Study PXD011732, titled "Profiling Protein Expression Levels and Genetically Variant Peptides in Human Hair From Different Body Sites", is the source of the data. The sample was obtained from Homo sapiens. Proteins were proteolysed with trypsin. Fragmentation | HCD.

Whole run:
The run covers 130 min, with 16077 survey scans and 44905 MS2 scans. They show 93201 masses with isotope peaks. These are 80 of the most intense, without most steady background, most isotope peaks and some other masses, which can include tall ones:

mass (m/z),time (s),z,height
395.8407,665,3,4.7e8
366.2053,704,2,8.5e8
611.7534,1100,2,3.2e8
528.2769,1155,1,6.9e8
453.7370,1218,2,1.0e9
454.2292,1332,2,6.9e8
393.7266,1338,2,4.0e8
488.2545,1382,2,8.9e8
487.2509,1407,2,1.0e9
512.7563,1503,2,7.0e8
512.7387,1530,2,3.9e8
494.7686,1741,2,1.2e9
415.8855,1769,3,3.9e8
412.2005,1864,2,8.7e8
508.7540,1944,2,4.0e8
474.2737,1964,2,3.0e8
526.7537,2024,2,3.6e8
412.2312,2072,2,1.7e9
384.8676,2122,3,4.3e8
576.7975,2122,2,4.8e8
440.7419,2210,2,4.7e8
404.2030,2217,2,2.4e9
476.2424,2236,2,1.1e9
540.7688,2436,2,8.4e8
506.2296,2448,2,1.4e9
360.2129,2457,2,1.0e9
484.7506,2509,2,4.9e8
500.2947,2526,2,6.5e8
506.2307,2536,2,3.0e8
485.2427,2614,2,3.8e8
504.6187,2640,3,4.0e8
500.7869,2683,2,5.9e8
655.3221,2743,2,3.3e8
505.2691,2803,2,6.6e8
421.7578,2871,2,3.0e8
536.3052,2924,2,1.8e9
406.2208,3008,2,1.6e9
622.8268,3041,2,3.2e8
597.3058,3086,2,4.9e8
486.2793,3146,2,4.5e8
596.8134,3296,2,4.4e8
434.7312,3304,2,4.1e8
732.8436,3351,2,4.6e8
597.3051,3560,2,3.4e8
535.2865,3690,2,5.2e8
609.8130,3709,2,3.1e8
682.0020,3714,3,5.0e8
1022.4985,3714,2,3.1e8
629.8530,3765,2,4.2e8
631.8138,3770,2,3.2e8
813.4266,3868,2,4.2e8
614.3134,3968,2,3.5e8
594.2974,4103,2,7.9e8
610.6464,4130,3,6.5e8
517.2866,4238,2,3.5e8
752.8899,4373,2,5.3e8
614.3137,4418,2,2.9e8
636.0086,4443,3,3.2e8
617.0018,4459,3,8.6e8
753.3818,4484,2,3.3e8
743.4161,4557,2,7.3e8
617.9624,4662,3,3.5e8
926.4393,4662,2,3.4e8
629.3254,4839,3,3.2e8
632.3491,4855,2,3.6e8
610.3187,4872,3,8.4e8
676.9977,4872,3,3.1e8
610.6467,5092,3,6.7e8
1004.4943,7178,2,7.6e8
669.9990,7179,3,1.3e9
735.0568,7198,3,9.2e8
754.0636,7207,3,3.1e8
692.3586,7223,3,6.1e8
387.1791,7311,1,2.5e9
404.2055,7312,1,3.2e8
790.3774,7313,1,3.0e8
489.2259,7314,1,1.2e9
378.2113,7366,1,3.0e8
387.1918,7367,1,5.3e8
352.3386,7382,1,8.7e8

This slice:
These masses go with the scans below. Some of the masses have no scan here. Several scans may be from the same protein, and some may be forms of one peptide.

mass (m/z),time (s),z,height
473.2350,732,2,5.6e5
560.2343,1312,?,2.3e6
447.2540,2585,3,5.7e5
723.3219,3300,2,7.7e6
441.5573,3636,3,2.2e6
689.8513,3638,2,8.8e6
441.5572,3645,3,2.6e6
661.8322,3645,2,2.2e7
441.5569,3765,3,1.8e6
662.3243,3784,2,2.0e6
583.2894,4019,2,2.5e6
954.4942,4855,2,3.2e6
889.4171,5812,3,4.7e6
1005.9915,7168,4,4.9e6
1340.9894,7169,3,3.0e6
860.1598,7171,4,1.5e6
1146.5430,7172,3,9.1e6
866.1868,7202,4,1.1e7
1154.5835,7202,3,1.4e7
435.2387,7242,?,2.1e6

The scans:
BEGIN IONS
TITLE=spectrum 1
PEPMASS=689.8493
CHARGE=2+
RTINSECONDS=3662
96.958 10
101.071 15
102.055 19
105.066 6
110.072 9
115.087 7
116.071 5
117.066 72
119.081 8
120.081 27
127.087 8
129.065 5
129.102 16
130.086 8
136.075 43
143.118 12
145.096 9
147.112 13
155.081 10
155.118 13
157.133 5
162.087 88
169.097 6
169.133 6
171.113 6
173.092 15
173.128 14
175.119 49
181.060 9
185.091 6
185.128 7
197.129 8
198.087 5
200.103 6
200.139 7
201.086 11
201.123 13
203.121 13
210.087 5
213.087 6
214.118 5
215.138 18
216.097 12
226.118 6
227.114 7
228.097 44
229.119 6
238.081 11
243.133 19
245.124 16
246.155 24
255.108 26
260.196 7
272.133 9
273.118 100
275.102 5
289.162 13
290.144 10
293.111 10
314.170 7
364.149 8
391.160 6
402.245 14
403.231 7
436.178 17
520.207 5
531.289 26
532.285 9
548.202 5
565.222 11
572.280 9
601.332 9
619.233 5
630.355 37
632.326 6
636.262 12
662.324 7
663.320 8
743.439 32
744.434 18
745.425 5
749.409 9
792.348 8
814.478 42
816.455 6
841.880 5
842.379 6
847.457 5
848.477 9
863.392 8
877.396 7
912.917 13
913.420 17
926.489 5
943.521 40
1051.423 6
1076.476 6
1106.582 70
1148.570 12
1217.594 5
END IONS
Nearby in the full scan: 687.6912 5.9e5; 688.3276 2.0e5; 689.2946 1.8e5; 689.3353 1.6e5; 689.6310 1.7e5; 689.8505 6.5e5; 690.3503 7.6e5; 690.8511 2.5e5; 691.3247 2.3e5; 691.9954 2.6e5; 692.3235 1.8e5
Explained peaks: 101.071 imm. Q; 102.055 imm. E; 117.066 a1; 136.075 imm. Y; 157.133 int. AL-28; 173.092 int. EA-28; 175.119 y1; 185.128 int. AL; 201.086 int. EA; 201.123 int. VE-28; 215.138 int. EI-28; 229.119 int. VE; 243.133 int. EI; 245.124 a2; 255.108 b2-18; 272.133 y2-17; 273.118 b2; 275.102 int. YE-18; 289.162 y2; 293.111 int. YE; 314.170 int. EAL; 364.149 int. YEA; 402.245 y3; 436.178 b3; 531.289 y4; 548.202 b4-17; 565.222 b4; 619.233 b5-17; 630.355 y5; 636.262 b5; 743.439 y6; 814.478 y7; 926.489 y8-17; 943.521 y8; 1106.582 y9
Best match: (+57.02)-SQYEALVEINR (favoured)
Source protein: Keratin, type I cuticular Ha4 (KRT34, O76011) (or a close relative), if the peptide is right

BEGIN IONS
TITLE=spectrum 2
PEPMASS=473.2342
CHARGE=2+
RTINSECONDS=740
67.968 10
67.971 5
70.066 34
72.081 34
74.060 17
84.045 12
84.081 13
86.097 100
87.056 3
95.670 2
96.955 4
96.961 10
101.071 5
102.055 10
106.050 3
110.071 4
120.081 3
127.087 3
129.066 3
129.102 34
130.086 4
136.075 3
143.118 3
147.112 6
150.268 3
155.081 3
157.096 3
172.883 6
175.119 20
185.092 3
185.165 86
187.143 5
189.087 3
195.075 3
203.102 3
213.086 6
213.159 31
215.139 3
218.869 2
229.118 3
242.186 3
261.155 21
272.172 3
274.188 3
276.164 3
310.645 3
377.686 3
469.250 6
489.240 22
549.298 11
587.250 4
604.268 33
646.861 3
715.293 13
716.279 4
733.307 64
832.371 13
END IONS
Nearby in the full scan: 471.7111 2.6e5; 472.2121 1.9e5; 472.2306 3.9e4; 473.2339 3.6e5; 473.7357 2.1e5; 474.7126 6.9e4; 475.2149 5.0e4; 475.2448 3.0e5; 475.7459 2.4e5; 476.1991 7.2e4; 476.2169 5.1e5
Explained peaks: 72.081 imm. V; 84.045 imm. E-18; 86.097 imm. L/I; 101.071 imm. Q; 102.055 imm. E; 175.119 y1; 185.165 a2; 213.159 b2; 229.118 int. VE; 489.240 y4; 587.250 y5-17; 604.268 y5; 715.293 y6-18; 716.279 y6-17; 733.307 y6; 832.371 y7
Best match: IVEN(+0.98)GQER (secure)
Source protein: DnaJ homolog subfamily B member 6 (DNAJB6, O75190) (or a close relative)

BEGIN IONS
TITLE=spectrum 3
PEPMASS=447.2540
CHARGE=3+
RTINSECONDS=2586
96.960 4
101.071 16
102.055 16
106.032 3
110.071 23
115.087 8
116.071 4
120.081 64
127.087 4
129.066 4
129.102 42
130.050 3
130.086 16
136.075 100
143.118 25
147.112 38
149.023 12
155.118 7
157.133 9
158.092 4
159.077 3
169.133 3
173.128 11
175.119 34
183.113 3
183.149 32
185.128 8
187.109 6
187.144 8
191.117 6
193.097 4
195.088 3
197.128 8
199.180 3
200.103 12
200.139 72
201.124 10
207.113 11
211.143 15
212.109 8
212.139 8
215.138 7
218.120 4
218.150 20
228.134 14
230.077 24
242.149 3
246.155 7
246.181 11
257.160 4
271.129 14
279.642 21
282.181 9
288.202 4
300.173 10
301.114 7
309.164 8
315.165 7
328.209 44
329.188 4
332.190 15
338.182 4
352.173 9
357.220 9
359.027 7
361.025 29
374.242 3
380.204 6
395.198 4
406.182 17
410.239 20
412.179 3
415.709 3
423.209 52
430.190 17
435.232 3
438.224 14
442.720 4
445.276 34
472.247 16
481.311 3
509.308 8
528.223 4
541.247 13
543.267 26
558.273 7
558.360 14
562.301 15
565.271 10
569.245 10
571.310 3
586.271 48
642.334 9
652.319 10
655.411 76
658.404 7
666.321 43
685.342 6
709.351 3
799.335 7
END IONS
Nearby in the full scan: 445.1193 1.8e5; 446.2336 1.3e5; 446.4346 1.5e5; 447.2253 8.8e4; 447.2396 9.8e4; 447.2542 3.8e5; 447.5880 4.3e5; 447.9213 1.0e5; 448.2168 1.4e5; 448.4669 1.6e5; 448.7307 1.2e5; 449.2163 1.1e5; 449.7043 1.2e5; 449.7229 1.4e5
Explained peaks: 101.071 imm. Q; 110.071 imm. H; 129.102 y1-18; 130.086 y1-17; 136.075 imm. Y; 147.112 y1; 195.088 b2; 212.109 b4^2; 246.181 y2; 282.181 int. PIA; 328.209 y6^2; 352.173 b3; 374.242 y3; 406.182 b4-17; 410.239 int. PIAQ; 423.209 b4; 445.276 y4; 509.308 int. PIAQV; 558.360 y5; 569.245 b5-17; 586.271 b5; 655.411 y6; 685.342 b6
Best match: HGR(+0.98)AYVPIAQVK (probable)
Source protein: Transmembrane glycoprotein NMB (GPNMB, Q14956)

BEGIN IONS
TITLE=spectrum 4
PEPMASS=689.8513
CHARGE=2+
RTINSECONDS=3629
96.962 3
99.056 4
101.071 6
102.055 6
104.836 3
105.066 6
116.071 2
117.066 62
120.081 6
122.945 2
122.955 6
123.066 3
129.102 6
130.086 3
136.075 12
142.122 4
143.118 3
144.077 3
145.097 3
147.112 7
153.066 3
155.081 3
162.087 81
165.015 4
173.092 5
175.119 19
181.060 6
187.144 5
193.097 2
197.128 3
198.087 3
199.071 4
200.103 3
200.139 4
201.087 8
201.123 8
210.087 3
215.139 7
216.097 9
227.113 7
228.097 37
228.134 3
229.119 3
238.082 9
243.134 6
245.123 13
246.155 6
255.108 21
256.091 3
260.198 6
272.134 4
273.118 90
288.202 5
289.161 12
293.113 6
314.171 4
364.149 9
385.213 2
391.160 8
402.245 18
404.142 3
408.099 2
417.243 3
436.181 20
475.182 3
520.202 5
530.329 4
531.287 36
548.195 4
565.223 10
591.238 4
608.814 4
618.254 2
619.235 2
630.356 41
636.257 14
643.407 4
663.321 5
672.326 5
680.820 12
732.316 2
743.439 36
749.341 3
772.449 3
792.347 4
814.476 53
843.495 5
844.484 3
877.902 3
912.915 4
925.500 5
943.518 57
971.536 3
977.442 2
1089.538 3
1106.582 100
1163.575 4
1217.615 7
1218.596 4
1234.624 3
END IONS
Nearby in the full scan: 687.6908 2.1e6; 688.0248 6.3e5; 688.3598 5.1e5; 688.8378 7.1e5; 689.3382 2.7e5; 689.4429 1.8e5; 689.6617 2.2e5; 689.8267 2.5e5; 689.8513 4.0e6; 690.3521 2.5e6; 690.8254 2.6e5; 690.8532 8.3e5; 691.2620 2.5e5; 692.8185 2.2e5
Explained peaks: 101.071 imm. Q; 102.055 imm. E; 117.066 a1; 136.075 imm. Y; 173.092 int. EA-28; 175.119 y1; 200.139 int. IN-28; 201.087 int. EA; 201.123 int. VE-28; 215.139 int. EI-28; 228.134 int. IN; 229.119 int. VE; 243.134 int. EI; 245.123 a2; 255.108 b2-18; 256.091 b2-17; 272.134 y2-17; 273.118 b2; 289.161 y2; 293.113 int. YE; 314.171 int. EAL; 364.149 int. YEA; 402.245 y3; 436.181 b3; 531.287 y4; 548.195 b4-17; 565.223 b4; 608.814 y10-18^2; 618.254 b5-18; 619.235 b5-17; 630.356 y5; 636.257 b5; 732.316 b6-17; 743.439 y6; 749.341 b6; 814.476 y7; 925.500 y8-18; 943.518 y8; 1106.582 y9; 1217.615 y10-17
Best match: (+57.02)-SQYEALVEINR (favoured)
Source protein: Keratin, type I cuticular Ha4 (KRT34, O76011) (or a close relative), if the peptide is right

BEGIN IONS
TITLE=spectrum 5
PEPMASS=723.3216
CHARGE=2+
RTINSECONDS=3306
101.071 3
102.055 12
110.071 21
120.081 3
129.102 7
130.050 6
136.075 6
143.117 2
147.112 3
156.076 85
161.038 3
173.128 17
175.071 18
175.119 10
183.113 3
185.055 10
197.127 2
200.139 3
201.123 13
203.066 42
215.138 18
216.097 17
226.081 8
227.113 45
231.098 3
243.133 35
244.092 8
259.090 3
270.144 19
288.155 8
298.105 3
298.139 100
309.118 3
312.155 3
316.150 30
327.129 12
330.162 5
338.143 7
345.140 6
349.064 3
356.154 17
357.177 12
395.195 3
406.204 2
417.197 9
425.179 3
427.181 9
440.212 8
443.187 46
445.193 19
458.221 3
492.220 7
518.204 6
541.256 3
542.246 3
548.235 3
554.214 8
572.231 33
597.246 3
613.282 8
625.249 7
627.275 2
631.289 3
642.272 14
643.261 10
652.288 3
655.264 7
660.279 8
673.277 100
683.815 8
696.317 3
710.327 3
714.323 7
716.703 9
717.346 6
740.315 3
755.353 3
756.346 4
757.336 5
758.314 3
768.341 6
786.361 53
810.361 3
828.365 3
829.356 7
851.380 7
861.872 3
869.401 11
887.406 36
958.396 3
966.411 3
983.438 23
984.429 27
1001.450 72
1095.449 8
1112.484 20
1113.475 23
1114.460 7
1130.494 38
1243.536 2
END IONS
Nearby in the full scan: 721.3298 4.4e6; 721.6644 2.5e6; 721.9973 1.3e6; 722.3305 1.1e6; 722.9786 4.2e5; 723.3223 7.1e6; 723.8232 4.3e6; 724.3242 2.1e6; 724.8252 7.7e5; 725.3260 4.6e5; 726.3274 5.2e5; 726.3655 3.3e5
Explained peaks: 102.055 imm. E; 110.071 imm. H; 156.076 y1; 173.128 int. SL-28; 175.071 a2; 183.113 int. SL-18; 185.055 b2-18; 197.127 int. TL-18; 201.123 int. SL; 203.066 b2; 215.138 int. TL; 216.097 int. NT; 226.081 int. EN-18; 227.113 y2; 231.098 int. TE; 243.133 int. LE; 244.092 int. EN; 288.155 a3; 298.139 b3-18; 312.155 int. SLE-18; 316.150 b3; 327.129 int. ENT-18; 330.162 int. SLE; 338.143 y3-18; 345.140 int. ENT; 356.154 y3; 357.177 int. LEN; 417.197 a4; 425.179 y4-18; 427.181 b4-18; 443.187 y4; 445.193 b4; 458.221 int. LENT; 492.220 y9-18^2; 554.214 y5-18; 572.231 y5; 613.282 y11-18^2; 642.272 b6-18; 643.261 b6-17; 655.264 y6-18; 660.279 b6; 673.277 y6; 714.323 prec-18^2; 755.353 b7-18; 756.346 b7-17; 786.361 y7; 869.401 y8-18; 887.406 y8; 983.438 y9-18; 984.429 y9-17; 1001.450 y9; 1112.484 y10-18; 1113.475 y10-17; 1130.494 y10
Best match: DSLENTLTESEAH (secure)
Source protein: Keratin, type I cuticular Ha4 (KRT34, O76011) (or a close relative)

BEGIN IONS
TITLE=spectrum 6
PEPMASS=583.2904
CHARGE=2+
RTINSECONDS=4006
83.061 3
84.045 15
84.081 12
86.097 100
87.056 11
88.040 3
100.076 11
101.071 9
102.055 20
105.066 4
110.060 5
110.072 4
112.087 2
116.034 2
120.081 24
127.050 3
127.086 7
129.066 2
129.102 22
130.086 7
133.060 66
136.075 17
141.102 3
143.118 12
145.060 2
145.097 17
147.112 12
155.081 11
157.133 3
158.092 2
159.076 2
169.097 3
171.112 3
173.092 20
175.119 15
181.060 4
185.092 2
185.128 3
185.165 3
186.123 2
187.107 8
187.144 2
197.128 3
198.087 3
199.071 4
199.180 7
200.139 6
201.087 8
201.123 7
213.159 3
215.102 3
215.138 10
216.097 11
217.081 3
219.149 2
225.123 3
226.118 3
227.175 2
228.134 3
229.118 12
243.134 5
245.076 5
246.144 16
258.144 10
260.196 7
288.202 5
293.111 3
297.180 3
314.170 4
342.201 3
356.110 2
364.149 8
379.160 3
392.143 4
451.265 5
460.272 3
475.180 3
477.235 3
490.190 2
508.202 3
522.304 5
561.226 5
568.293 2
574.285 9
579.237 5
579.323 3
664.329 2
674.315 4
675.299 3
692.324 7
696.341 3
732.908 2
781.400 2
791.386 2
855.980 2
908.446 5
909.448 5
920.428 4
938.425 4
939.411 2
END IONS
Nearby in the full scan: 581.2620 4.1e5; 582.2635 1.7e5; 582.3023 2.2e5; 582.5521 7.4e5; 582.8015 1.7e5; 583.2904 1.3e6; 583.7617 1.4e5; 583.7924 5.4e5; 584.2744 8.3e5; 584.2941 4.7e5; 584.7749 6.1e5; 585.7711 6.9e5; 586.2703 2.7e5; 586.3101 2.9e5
Explained peaks: 84.045 imm. E-18; 86.097 imm. L/I; 87.056 imm. N; 101.071 imm. Q; 102.055 imm. E; 116.034 y1-17; 133.060 y1; 136.075 imm. Y; 198.087 b2-18; 199.071 b2-17; 216.097 b2; 228.134 y2-18; 229.118 y2-17; 246.144 y2; 314.170 int. EAL; 342.201 int. LVE; 364.149 int. YEA; 379.160 b3; 477.235 int. YEAL; 490.190 b4-18; 508.202 b4; 561.226 b5-18; 574.285 prec-18^2; 579.237 b5; 664.329 a6; 674.315 b6-18; 675.299 b6-17; 692.324 b6; 791.386 b7; 920.428 b8
Best match: SQYEALVEIN (secure)
Source protein: Keratin, type I cuticular Ha4 (KRT34, O76011) (or a close relative)

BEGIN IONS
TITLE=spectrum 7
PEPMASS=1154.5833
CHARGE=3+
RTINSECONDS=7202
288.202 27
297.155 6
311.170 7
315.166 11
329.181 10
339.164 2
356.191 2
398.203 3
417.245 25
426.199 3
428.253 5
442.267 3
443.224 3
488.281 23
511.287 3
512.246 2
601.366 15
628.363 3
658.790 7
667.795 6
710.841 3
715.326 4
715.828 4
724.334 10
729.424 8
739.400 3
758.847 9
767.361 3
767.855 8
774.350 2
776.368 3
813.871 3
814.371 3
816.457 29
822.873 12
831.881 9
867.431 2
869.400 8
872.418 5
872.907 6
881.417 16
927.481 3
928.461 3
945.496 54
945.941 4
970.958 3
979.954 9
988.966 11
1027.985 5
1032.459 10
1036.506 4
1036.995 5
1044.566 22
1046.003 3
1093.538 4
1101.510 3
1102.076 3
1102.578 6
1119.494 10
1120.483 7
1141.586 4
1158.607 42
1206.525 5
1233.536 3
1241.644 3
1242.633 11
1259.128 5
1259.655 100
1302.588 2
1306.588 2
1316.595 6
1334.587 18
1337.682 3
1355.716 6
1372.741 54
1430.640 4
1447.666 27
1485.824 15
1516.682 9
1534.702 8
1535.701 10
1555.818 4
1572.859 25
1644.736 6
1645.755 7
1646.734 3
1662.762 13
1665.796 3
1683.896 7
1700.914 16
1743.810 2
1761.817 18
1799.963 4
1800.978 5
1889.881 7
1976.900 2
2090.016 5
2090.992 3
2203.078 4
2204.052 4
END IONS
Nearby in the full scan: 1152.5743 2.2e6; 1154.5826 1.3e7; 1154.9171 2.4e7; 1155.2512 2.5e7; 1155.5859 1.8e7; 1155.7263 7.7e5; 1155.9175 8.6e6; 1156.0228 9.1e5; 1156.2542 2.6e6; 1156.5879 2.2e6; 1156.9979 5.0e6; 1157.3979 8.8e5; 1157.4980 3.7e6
Explained peaks: 288.202 y2; 297.155 int. SQV-18; 311.170 int. SQL-18; 315.166 int. SQV; 329.181 int. SQL; 356.191 int. QVQ; 417.245 y3; 426.199 b8-18^2; 442.267 int. QSLI; 443.224 int. SQVQ; 488.281 y4; 601.366 y5; 658.790 b12-18^2; 667.795 b12^2; 715.326 b13-18^2; 715.828 b13-17^2; 724.334 b13^2; 729.424 y6; 758.847 b14-18^2; 767.855 b14^2; 816.457 y7; 822.873 b15-18^2; 831.881 b15^2; 869.400 b8; 872.418 b16-18^2; 872.907 b16-17^2; 881.417 b16^2; 927.481 y8-18; 945.496 y8; 979.954 b18-18^2; 988.966 b18^2; 1032.459 b9; 1036.506 b19-18^2; 1036.995 b19-17^2; 1044.566 y9; 1093.538 b20-17^2; 1119.494 b10; 1141.586 y10-17; 1158.607 y10; 1206.525 b11; 1241.644 y11-18; 1242.633 y11-17; 1259.128 b23^2; 1259.655 y11; 1306.588 a12; 1334.587 b12; 1355.716 y12-17; 1372.741 y12; 1430.640 b13-17; 1447.666 b13; 1485.824 y13; 1516.682 b14-18; 1534.702 b14; 1535.701 b14+i; 1555.818 y14-17; 1572.859 y14; 1644.736 b15-18; 1662.762 b15; 1683.896 y15-17; 1700.914 y15; 1743.810 b16-18; 1761.817 b16; 1889.881 b17; 1976.900 b18; 2090.016 b19; 2203.078 b20
Best match: TLTESEAHYSSQLSQVQSLITNVESQLAEIR (secure)
Source protein: Keratin, type I cuticular Ha4 (KRT34, O76011) (or a close relative)

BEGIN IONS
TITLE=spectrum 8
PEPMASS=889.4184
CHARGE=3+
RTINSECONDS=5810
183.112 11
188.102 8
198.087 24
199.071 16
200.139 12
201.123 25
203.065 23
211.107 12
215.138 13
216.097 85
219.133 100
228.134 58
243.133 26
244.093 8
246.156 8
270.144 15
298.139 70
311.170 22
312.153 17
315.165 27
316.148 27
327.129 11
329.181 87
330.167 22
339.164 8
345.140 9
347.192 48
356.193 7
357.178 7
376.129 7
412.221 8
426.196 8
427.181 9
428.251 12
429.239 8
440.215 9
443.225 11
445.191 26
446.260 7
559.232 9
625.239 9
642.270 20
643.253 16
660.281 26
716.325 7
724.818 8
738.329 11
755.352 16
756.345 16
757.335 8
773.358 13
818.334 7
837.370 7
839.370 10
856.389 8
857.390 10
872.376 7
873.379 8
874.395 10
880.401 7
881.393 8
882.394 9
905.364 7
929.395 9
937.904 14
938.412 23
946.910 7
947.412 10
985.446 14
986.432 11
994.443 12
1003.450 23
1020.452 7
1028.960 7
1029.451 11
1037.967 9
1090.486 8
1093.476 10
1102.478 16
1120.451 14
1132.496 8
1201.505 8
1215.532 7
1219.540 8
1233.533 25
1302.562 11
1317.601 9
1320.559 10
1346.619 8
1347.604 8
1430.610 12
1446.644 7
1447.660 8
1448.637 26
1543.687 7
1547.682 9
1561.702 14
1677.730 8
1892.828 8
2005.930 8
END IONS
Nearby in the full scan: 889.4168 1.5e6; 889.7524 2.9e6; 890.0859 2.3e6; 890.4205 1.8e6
Relative to scan 5, the neutral mass is about 1220.60 Da heavier. Shared peaks include scan 5's b2, b3, b4 and b6.
Explained peaks: 188.102 int. NT-28; 198.087 int. NT-18; 200.139 int. QV-28; 201.123 y2-18; 203.065 b2; 215.138 int. TL; 216.097 int. NT; 219.133 y2; 228.134 int. QV; 243.133 int. LE; 244.093 int. EN; 298.139 b3-18; 315.165 int. SQV; 316.148 b3; 327.129 int. ENT-18; 329.181 y3-18; 330.167 y3-17; 339.164 int. LEN-18; 345.140 int. ENT; 347.192 y3; 356.193 int. QVQ; 357.178 int. LEN; 427.181 b4-18; 428.251 y4-18; 429.239 y4-17; 443.225 int. SQVQ; 445.191 b4; 446.260 y4; 559.232 b5; 642.270 b6-18; 643.253 b6-17; 660.281 b6; 755.352 b7-18; 756.345 b7-17; 773.358 b7; 839.370 b15^2; 856.389 b8-18; 857.390 b8-17; 937.904 b17-18^2; 938.412 b17-17^2; 946.910 b17^2; 947.412 b17^2+i; 985.446 b9-18; 986.432 b9-17; 994.443 b18-18^2; 1003.450 b9; 1037.967 b19-18^2; 1090.486 b10; 1102.478 b20-17^2; 1201.505 b11-18; 1219.540 b11; 1677.730 b15; 1892.828 b17; 2005.930 b18
Best match: DSLENTLTESEAHYSSQLSQVQSL (secure)
Source protein: Keratin, type I cuticular Ha4 (KRT34, O76011) (or a close relative)

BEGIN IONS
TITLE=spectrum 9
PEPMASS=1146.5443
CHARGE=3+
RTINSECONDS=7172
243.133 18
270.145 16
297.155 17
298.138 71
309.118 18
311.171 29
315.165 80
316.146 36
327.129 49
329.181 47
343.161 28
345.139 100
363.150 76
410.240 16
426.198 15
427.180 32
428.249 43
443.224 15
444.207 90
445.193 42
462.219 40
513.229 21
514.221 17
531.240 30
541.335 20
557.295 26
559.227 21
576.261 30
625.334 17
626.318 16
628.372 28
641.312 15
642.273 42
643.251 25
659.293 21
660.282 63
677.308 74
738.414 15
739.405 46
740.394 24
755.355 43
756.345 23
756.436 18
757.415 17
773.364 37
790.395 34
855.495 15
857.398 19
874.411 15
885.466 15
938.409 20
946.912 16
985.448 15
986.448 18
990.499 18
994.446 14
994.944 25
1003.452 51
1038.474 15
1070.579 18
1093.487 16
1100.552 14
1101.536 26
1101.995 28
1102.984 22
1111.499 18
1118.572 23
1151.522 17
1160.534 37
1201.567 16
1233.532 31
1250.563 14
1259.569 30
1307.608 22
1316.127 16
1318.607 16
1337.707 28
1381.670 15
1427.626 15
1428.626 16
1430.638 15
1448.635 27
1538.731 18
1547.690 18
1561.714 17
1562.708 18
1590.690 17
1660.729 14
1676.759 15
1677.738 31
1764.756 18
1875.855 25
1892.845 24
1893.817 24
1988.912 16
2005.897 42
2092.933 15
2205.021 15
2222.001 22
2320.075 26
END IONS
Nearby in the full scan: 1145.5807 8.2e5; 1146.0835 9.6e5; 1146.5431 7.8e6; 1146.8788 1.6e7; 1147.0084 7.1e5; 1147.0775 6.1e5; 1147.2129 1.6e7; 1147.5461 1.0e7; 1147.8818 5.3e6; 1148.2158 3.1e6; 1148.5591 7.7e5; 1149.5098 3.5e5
Relative to scan 8, this peptide measures about 771.38 Da heavier. The peaks in common include that scan's b4, b5, b6, b7, b9, b15, b17^2 and b18. Shifted by that mass: scan 8's y2 to 990.499 (y9 here), y3 to 1118.572 (y10 here).
Explained peaks: 243.133 int. LE; 297.155 int. SQV-18; 298.138 b3-18; 311.171 int. NTL-18; 315.165 int. SQV; 316.146 b3; 329.181 int. NTL; 343.161 int. NVE; 345.139 y3-18; 363.150 y3; 427.180 b4-18; 428.249 int. LSQV; 443.224 int. SQVQ; 444.207 y4-18; 445.193 b4; 462.219 y4; 531.240 a5; 559.227 b5; 576.261 y5; 642.273 b6-18; 643.251 b6-17; 659.293 y6-18; 660.282 b6; 677.308 y6; 755.355 b7-18; 756.345 b7-17; 773.364 b7; 790.395 y7; 857.398 b8-17; 874.411 b8; 885.466 y8-18; 938.409 b17-17^2; 946.912 b17^2; 985.448 b9-18; 986.448 b9-18+i; 990.499 y9; 994.446 b18-18^2; 994.944 b18-17^2; 1003.452 b9; 1100.552 y10-18; 1101.536 y10-17; 1101.995 b20-18^2; 1118.572 y10; 1151.522 b21-18^2; 1160.534 b21^2; 1259.569 b23-17^2; 1316.127 b24-17^2; 1427.626 b13; 1428.626 b13+i; 1561.714 y28^2; 1590.690 b14; 1677.738 b15; 1764.756 b16; 2005.897 b18; 2092.933 b19; 2320.075 b21
Best match: DSLENTLTESEAHYSSQLSQVQSLITNVESQ (secure)
Source protein: Keratin, type I cuticular Ha4 (KRT34, O76011) (or a close relative)

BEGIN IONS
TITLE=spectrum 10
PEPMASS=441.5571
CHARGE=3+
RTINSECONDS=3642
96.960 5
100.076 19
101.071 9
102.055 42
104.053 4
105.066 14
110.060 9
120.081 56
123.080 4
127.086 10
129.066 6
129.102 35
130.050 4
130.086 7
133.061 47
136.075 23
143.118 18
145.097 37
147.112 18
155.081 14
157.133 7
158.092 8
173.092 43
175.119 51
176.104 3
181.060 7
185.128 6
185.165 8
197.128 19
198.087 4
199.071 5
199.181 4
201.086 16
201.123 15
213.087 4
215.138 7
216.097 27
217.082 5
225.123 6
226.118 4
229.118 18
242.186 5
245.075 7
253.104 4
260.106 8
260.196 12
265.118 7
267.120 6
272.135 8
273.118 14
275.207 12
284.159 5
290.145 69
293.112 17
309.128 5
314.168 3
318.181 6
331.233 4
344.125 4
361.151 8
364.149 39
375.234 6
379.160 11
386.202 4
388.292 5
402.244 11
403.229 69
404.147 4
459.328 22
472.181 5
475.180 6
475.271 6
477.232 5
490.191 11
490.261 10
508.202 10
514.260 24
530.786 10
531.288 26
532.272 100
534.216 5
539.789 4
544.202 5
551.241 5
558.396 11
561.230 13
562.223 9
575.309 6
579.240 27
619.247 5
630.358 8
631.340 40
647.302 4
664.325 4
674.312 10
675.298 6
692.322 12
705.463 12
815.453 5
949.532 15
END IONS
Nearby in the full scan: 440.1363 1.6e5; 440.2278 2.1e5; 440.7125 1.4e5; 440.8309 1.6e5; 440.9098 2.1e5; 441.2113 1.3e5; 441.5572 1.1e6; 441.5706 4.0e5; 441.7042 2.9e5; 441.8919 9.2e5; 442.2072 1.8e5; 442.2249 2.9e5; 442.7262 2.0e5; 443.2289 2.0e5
Compared with scan 6, the neutral mass is about 157.08 Da heavier. The peaks in common include scan 6's b2, b3, b4, b5 and b6. Shifted by that mass: scan 6's y1 to 290.145 (y2 here), y2 to 403.229 (y3 here).
Explained peaks: 101.071 imm. Q; 102.055 imm. E; 136.075 imm. Y; 158.092 y1-17; 175.119 y1; 198.087 b2-18; 199.071 b2-17; 216.097 b2; 272.135 y2-18; 273.118 y2-17; 290.145 y2; 314.168 int. EAL; 361.151 b3-18; 364.149 int. YEA; 379.160 b3; 386.202 y3-17; 403.229 y3; 477.232 int. YEAL; 490.191 b4-18; 508.202 b4; 514.260 y4-18; 532.272 y4; 551.241 a5; 561.230 b5-18; 579.240 b5; 631.340 y5; 664.325 a6; 674.312 b6-18; 675.298 b6-17; 692.322 b6; 815.453 y7
Best match: SQYEALVEIN(+0.98)R (secure)
Source protein: Keratin, type I cuticular Ha4 (KRT34, O76011) (or a close relative)

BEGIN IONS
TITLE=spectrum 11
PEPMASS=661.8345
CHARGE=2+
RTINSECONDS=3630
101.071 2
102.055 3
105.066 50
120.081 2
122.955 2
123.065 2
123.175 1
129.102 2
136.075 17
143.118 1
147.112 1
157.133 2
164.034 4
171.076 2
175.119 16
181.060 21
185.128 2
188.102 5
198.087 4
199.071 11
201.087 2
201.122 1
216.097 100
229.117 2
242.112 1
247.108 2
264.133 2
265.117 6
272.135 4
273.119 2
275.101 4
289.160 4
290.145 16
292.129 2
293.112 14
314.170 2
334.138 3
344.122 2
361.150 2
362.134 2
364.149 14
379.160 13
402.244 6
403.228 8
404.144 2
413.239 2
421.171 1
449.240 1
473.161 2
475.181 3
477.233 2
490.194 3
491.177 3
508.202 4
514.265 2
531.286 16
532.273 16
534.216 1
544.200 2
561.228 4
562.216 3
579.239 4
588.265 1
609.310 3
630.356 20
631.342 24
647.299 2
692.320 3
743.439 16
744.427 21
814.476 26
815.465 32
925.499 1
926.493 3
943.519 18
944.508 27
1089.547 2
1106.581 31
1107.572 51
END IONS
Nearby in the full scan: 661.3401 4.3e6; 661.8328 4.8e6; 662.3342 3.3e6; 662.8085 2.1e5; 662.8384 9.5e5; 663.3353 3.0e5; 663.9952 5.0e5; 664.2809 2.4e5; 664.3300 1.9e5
The same neutral mass as scan 10, in a different charge state and at about the same time. The peaks in common include scan 10's b5, b6, y1, y2, y3, y4, y5 and y7.
Explained peaks: 101.071 imm. Q; 102.055 imm. E; 136.075 imm. Y; 157.133 int. AL-28; 175.119 y1; 185.128 int. AL; 188.102 a2; 198.087 b2-18; 199.071 b2-17; 201.087 int. EA; 201.122 int. VE-28; 216.097 b2; 229.117 int. VE; 264.133 int. QY-28; 265.117 int. YE-28; 272.135 y2-18; 273.119 y2-17; 275.101 int. YE-18; 290.145 y2; 292.129 int. QY; 293.112 int. YE; 314.170 int. EAL; 361.150 b3-18; 362.134 b3-17; 364.149 int. YEA; 379.160 b3; 403.228 y3; 413.239 int. EALV; 421.171 int. QYE; 477.233 int. YEAL; 490.194 b4-18; 491.177 b4-17; 508.202 b4; 514.265 y4-18; 532.273 y4; 561.228 b5-18; 562.216 b5-17; 579.239 b5; 609.310 y10-18^2; 631.342 y5; 692.320 b6; 744.427 y6; 815.465 y7; 926.493 y8-18; 944.508 y8; 1089.547 y9-18; 1107.572 y9
Best match: SQYEALVEIN(+0.98)R (favoured) / SQYEALVEINR picked at isotope +1 (outside chance)
Source protein: Keratin, type I cuticular Ha4 (KRT34, O76011) (or a close relative)

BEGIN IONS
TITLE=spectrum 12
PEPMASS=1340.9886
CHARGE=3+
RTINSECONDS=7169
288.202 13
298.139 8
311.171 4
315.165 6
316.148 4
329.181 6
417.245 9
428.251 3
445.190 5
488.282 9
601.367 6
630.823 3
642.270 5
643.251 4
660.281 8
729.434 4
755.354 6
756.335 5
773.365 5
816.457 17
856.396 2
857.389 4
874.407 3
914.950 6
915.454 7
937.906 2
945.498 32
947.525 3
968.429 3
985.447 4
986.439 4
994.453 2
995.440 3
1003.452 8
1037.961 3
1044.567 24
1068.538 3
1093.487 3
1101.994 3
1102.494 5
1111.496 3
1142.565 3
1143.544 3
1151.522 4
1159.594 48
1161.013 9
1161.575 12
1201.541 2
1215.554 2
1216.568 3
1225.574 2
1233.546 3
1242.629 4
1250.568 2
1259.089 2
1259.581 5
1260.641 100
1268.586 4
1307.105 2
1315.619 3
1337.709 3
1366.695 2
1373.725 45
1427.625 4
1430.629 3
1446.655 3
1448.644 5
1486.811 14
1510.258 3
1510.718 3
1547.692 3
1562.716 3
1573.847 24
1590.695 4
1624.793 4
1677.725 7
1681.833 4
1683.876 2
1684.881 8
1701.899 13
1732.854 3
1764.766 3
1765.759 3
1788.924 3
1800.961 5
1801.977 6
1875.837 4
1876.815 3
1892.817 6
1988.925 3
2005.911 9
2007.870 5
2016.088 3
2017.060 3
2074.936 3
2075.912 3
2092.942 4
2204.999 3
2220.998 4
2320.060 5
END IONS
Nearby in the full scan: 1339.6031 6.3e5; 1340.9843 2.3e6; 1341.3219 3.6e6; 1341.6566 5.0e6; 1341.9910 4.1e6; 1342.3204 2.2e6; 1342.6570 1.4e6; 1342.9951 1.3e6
Against scan 7, this peptide measures about 559.22 Da heavier. Shared peaks include that scan's y2, y3, y4, y5, y6, y7, y8 and y9.
Explained peaks: 288.202 y2; 298.139 b3-18; 311.171 int. NTL-18; 315.165 int. SQV; 316.148 b3; 329.181 int. NTL; 417.245 y3; 428.251 int. LSQV; 445.190 b4; 488.282 y4; 601.367 y5; 630.823 y11^2; 642.270 b6-18; 643.251 b6-17; 660.281 b6; 729.434 y6; 755.354 b7-18; 756.335 b7-17; 773.365 b7; 816.457 y7; 856.396 b8-18; 857.389 b8-17; 874.407 b8; 937.906 b17-18^2; 945.498 y8; 985.447 b9-18; 986.439 b9-17; 994.453 b18-18^2; 1003.452 b9; 1037.961 b19-18^2; 1044.567 y9; 1101.994 b20-18^2; 1102.494 b20-17^2; 1142.565 y10-17; 1151.522 b21-18^2; 1159.594 y10; 1215.554 b22-18^2; 1242.629 y11-18; 1259.089 b23-18^2; 1259.581 b23-17^2; 1260.641 y11; 1315.619 b24-18^2; 1373.725 y12; 1427.625 b13; 1486.811 y13; 1573.847 y14; 1590.695 b14; 1624.793 y29^2; 1677.725 b15; 1683.876 y15-18; 1684.881 y15-17; 1701.899 y15; 1764.766 b16; 1765.759 b16+i; 1800.961 y16; 1801.977 y16+i; 1892.817 b17; 2005.911 b18; 2074.936 b19-18; 2075.912 b19-17; 2092.942 b19; 2220.998 b20; 2320.060 b21
Best match: DSLENTLTESEAHYSSQLSQVQSLITN(+0.98)VESQLAEIR (secure)
Source protein: Keratin, type I cuticular Ha4 (KRT34, O76011) (or a close relative)

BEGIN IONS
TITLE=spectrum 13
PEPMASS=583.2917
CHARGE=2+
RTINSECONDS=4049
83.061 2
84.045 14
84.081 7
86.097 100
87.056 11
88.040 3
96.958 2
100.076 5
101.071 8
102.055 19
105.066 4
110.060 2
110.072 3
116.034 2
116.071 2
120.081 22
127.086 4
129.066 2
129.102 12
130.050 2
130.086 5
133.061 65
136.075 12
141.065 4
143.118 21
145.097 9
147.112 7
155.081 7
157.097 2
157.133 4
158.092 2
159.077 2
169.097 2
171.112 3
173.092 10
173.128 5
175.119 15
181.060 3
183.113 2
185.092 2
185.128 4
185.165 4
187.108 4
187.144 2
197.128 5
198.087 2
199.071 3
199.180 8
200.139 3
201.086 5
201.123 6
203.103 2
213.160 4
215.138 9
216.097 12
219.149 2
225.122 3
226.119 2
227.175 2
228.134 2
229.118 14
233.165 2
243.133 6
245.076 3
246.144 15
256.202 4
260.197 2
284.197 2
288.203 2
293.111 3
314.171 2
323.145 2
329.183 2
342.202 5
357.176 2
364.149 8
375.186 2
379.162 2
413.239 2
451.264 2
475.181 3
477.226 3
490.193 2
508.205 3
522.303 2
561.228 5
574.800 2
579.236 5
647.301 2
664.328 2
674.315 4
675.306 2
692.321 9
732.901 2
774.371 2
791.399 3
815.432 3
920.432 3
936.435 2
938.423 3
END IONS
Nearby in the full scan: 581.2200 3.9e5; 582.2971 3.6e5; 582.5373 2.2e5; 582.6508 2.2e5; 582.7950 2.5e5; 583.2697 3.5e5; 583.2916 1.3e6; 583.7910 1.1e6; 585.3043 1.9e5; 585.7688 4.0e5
The same precursor as scan 6. Recurring here: scan 6's b3, b4, b5, b6, b7, b8, y1 and y2.
Explained peaks: 84.045 imm. E-18; 86.097 imm. L/I; 87.056 imm. N; 101.071 imm. Q; 102.055 imm. E; 116.034 y1-17; 133.061 y1; 136.075 imm. Y; 157.133 int. AL-28; 173.092 int. EA-28; 185.128 int. AL; 185.165 int. LV-28; 198.087 b2-18; 199.071 b2-17; 201.086 int. EA; 213.160 int. LV; 215.138 int. EI-28; 216.097 b2; 225.122 int. EI-18; 228.134 y2-18; 229.118 y2-17; 243.133 int. EI; 246.144 y2; 284.197 int. ALV; 293.111 int. YE; 314.171 int. EAL; 342.202 int. LVE; 357.176 y3-18; 364.149 int. YEA; 375.186 y3; 379.162 b3; 413.239 int. EALV; 490.193 b4-18; 508.205 b4; 561.228 b5-18; 579.236 b5; 664.328 a6; 674.315 b6-18; 692.321 b6; 774.371 b7-17; 791.399 b7; 920.432 b8
Best match: SQYEALVEIN (secure)
Source protein: Keratin, type I cuticular Ha4 (KRT34, O76011) (or a close relative)

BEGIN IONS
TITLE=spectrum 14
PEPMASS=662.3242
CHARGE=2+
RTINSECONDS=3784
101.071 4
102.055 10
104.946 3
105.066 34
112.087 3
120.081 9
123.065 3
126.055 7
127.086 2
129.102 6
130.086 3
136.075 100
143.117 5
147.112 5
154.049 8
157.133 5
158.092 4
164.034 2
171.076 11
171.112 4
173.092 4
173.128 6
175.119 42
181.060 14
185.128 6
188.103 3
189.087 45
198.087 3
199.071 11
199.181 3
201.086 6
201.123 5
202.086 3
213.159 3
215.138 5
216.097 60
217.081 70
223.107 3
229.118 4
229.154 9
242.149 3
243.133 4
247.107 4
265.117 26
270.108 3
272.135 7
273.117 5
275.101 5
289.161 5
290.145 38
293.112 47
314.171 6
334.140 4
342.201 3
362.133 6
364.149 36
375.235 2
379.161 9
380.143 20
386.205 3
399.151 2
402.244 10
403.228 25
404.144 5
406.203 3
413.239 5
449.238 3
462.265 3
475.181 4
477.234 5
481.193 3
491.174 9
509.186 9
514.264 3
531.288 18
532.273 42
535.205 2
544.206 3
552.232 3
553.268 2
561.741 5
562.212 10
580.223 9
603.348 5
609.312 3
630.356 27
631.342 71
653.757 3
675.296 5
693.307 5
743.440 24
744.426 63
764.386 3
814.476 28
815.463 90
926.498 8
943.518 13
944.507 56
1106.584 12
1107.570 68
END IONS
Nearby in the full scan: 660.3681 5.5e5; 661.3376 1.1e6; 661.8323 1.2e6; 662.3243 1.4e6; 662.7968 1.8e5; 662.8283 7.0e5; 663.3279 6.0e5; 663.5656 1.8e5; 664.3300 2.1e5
Against scan 10, this peptide measures about 0.98 Da heavier. Recurring here: scan 10's y1, y2, y3, y4, y5 and y7. Shifted by that mass: scan 10's b2 to 217.081, b3 to 380.143, b4 to 509.186, b5 to 580.223, b6 to 693.307.
Explained peaks: 102.055 imm. E; 112.087 imm. R-17; 136.075 imm. Y; 157.133 int. AL-28; 158.092 y1-17; 173.092 int. EA-28; 175.119 y1; 185.128 int. AL; 189.087 a2; 199.071 b2-18; 201.086 int. EA; 201.123 int. VE-28; 213.159 int. LV; 215.138 int. EI-28; 217.081 b2; 229.118 int. VE; 243.133 int. EI; 265.117 int. Q(+0.98)Y-28; 272.135 y2-18; 273.117 y2-17; 290.145 y2; 293.112 int. Q(+0.98)Y; 314.171 int. EAL; 342.201 int. LVE; 362.133 b3-18; 364.149 int. YEA; 380.143 b3; 386.205 y3-17; 403.228 y3; 413.239 int. EALV; 477.234 int. YEAL; 481.193 a4; 491.174 b4-18; 509.186 b4; 514.264 y4-18; 532.273 y4; 552.232 a5; 562.212 b5-18; 580.223 b5; 631.342 y5; 675.296 b6-18; 693.307 b6; 744.426 y6; 815.463 y7; 926.498 y8-18; 944.507 y8; 1107.570 y9
Best match: SQ(+0.98)YEALVEIN(+0.98)R (secure)
Source protein: Keratin, type I cuticular Ha4 (KRT34, O76011) (or a close relative)

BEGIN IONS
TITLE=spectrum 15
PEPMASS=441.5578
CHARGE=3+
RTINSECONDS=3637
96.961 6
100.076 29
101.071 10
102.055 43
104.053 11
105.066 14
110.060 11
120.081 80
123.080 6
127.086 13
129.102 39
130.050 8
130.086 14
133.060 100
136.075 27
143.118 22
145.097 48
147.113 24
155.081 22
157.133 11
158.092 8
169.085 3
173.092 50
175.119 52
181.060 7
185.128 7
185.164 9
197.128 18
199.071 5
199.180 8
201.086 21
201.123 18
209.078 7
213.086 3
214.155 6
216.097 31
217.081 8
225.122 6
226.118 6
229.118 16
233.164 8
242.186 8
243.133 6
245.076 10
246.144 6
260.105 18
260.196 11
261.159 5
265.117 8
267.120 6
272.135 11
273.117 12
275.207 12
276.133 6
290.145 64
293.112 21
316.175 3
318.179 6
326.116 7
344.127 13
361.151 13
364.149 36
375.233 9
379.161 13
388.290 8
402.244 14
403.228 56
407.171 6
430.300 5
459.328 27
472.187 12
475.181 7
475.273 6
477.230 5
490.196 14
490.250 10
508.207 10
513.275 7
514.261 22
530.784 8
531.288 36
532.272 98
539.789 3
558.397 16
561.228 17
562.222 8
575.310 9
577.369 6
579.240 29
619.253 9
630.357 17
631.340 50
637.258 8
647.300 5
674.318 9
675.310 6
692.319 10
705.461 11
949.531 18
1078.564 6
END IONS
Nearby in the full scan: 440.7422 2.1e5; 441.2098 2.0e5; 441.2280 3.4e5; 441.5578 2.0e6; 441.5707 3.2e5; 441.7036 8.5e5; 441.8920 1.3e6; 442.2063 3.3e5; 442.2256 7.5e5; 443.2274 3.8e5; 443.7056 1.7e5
The same precursor as scan 10 and at about the same time. The peaks in common include that scan's b4, b5, b6, y1, y2, y3, y4 and y5.
Explained peaks: 101.071 imm. Q; 102.055 imm. E; 136.075 imm. Y; 158.092 y1-17; 175.119 y1; 199.071 b2-17; 216.097 b2; 272.135 y2-18; 273.117 y2-17; 290.145 y2; 316.175 y5^2; 361.151 b3-18; 364.149 int. YEA; 379.161 b3; 403.228 y3; 477.230 int. YEAL; 490.196 b4-18; 508.207 b4; 514.261 y4-18; 532.272 y4; 561.228 b5-18; 579.240 b5; 631.340 y5; 674.318 b6-18; 692.319 b6
Best match: SQYEALVEIN(+0.98)R (secure)
Source protein: Keratin, type I cuticular Ha4 (KRT34, O76011) (or a close relative)

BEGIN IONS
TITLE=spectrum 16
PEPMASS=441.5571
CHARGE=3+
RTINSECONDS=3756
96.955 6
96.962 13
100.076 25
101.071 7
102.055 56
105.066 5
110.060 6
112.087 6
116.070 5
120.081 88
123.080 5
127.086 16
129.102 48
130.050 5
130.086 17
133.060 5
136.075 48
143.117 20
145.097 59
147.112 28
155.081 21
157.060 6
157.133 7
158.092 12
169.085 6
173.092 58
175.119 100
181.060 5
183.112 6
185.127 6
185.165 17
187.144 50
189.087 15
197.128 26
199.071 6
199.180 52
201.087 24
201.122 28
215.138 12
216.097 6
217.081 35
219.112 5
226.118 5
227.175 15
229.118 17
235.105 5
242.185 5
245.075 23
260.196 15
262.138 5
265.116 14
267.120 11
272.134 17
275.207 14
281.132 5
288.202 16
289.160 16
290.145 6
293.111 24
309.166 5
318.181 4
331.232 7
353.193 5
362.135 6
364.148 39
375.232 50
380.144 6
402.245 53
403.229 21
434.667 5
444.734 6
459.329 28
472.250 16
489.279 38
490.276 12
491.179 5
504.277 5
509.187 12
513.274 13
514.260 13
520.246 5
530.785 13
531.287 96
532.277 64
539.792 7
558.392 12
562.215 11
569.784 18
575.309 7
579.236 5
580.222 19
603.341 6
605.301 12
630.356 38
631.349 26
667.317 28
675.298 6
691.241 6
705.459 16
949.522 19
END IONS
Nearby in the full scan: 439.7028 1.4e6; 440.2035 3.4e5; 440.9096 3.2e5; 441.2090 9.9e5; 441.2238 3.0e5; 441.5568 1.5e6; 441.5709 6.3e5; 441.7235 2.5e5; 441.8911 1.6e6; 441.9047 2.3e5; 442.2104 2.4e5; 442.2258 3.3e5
Relative to scan 14, this peptide measures about 0.98 Da lighter. Recurring here: scan 14's b2, b3, b4, b5 and y1. Shifted by that mass: that scan's y2 to 289.160, y3 to 402.245, y4 to 531.287, y5 to 630.356.
Explained peaks: 102.055 imm. E; 112.087 imm. R-17; 136.075 imm. Y; 158.092 y1-17; 175.119 y1; 189.087 a2; 199.071 b2-18; 217.081 b2; 272.134 y2-17; 289.160 y2; 362.135 b3-18; 364.148 int. YEA; 380.144 b3; 402.245 y3; 491.179 b4-18; 509.187 b4; 513.274 y4-18; 514.260 y4-17; 531.287 y4; 562.215 b5-18; 580.222 b5; 630.356 y5; 675.298 b6-18
Best match: SQ(+0.98)YEALVEINR (secure)
Source protein: Keratin, type I cuticular Ha4 (KRT34, O76011) (or a close relative)

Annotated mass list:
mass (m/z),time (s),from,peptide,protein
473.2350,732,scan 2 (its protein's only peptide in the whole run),IVEN(+0.98)GQER,DNAJB6 (or a close relative) (rests on one peptide)
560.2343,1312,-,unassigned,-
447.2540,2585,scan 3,HGR(+0.98)AYVPIAQVK,GPNMB
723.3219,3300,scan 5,DSLENTLTESEAH,KRT34 (or a close relative)
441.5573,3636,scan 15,SQYEALVEIN(+0.98)R,KRT34 (or a close relative)
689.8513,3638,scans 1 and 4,(+57.02)-SQYEALVEINR (uncertain),"KRT34 (or a close relative), if the peptide is right"
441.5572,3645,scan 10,SQYEALVEIN(+0.98)R,KRT34 (or a close relative)
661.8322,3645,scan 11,SQYEALVEIN(+0.98)R (uncertain),KRT34 (or a close relative)
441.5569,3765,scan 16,SQ(+0.98)YEALVEINR,KRT34 (or a close relative)
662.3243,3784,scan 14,SQ(+0.98)YEALVEIN(+0.98)R,KRT34 (or a close relative)
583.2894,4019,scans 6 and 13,SQYEALVEIN,KRT34 (or a close relative)
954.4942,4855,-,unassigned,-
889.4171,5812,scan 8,DSLENTLTESEAHYSSQLSQVQSL,KRT34 (or a close relative)
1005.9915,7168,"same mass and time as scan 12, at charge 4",DSLENTLTESEAHYSSQLSQVQSLITN(+0.98)VESQLAEIR,KRT34 (or a close relative)
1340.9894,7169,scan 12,DSLENTLTESEAHYSSQLSQVQSLITN(+0.98)VESQLAEIR,KRT34 (or a close relative)
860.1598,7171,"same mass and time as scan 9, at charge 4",DSLENTLTESEAHYSSQLSQVQSLITNVESQ,KRT34 (or a close relative)
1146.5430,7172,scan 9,DSLENTLTESEAHYSSQLSQVQSLITNVESQ,KRT34 (or a close relative)
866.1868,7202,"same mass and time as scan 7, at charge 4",TLTESEAHYSSQLSQVQSLITNVESQLAEIR,KRT34 (or a close relative)
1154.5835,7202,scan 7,TLTESEAHYSSQLSQVQSLITNVESQLAEIR,KRT34 (or a close relative)
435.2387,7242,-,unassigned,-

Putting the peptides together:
- Scans 5, 6, 7, 8, 9, 10, 11, 12, 13, 14, 15 and 16: 7 peptides of Keratin, type I cuticular Ha4 (KRT34, O76011). These scans cover residues 230-240 and 294-329 of its 394 residues. Scans 1 and 4 may belong here too.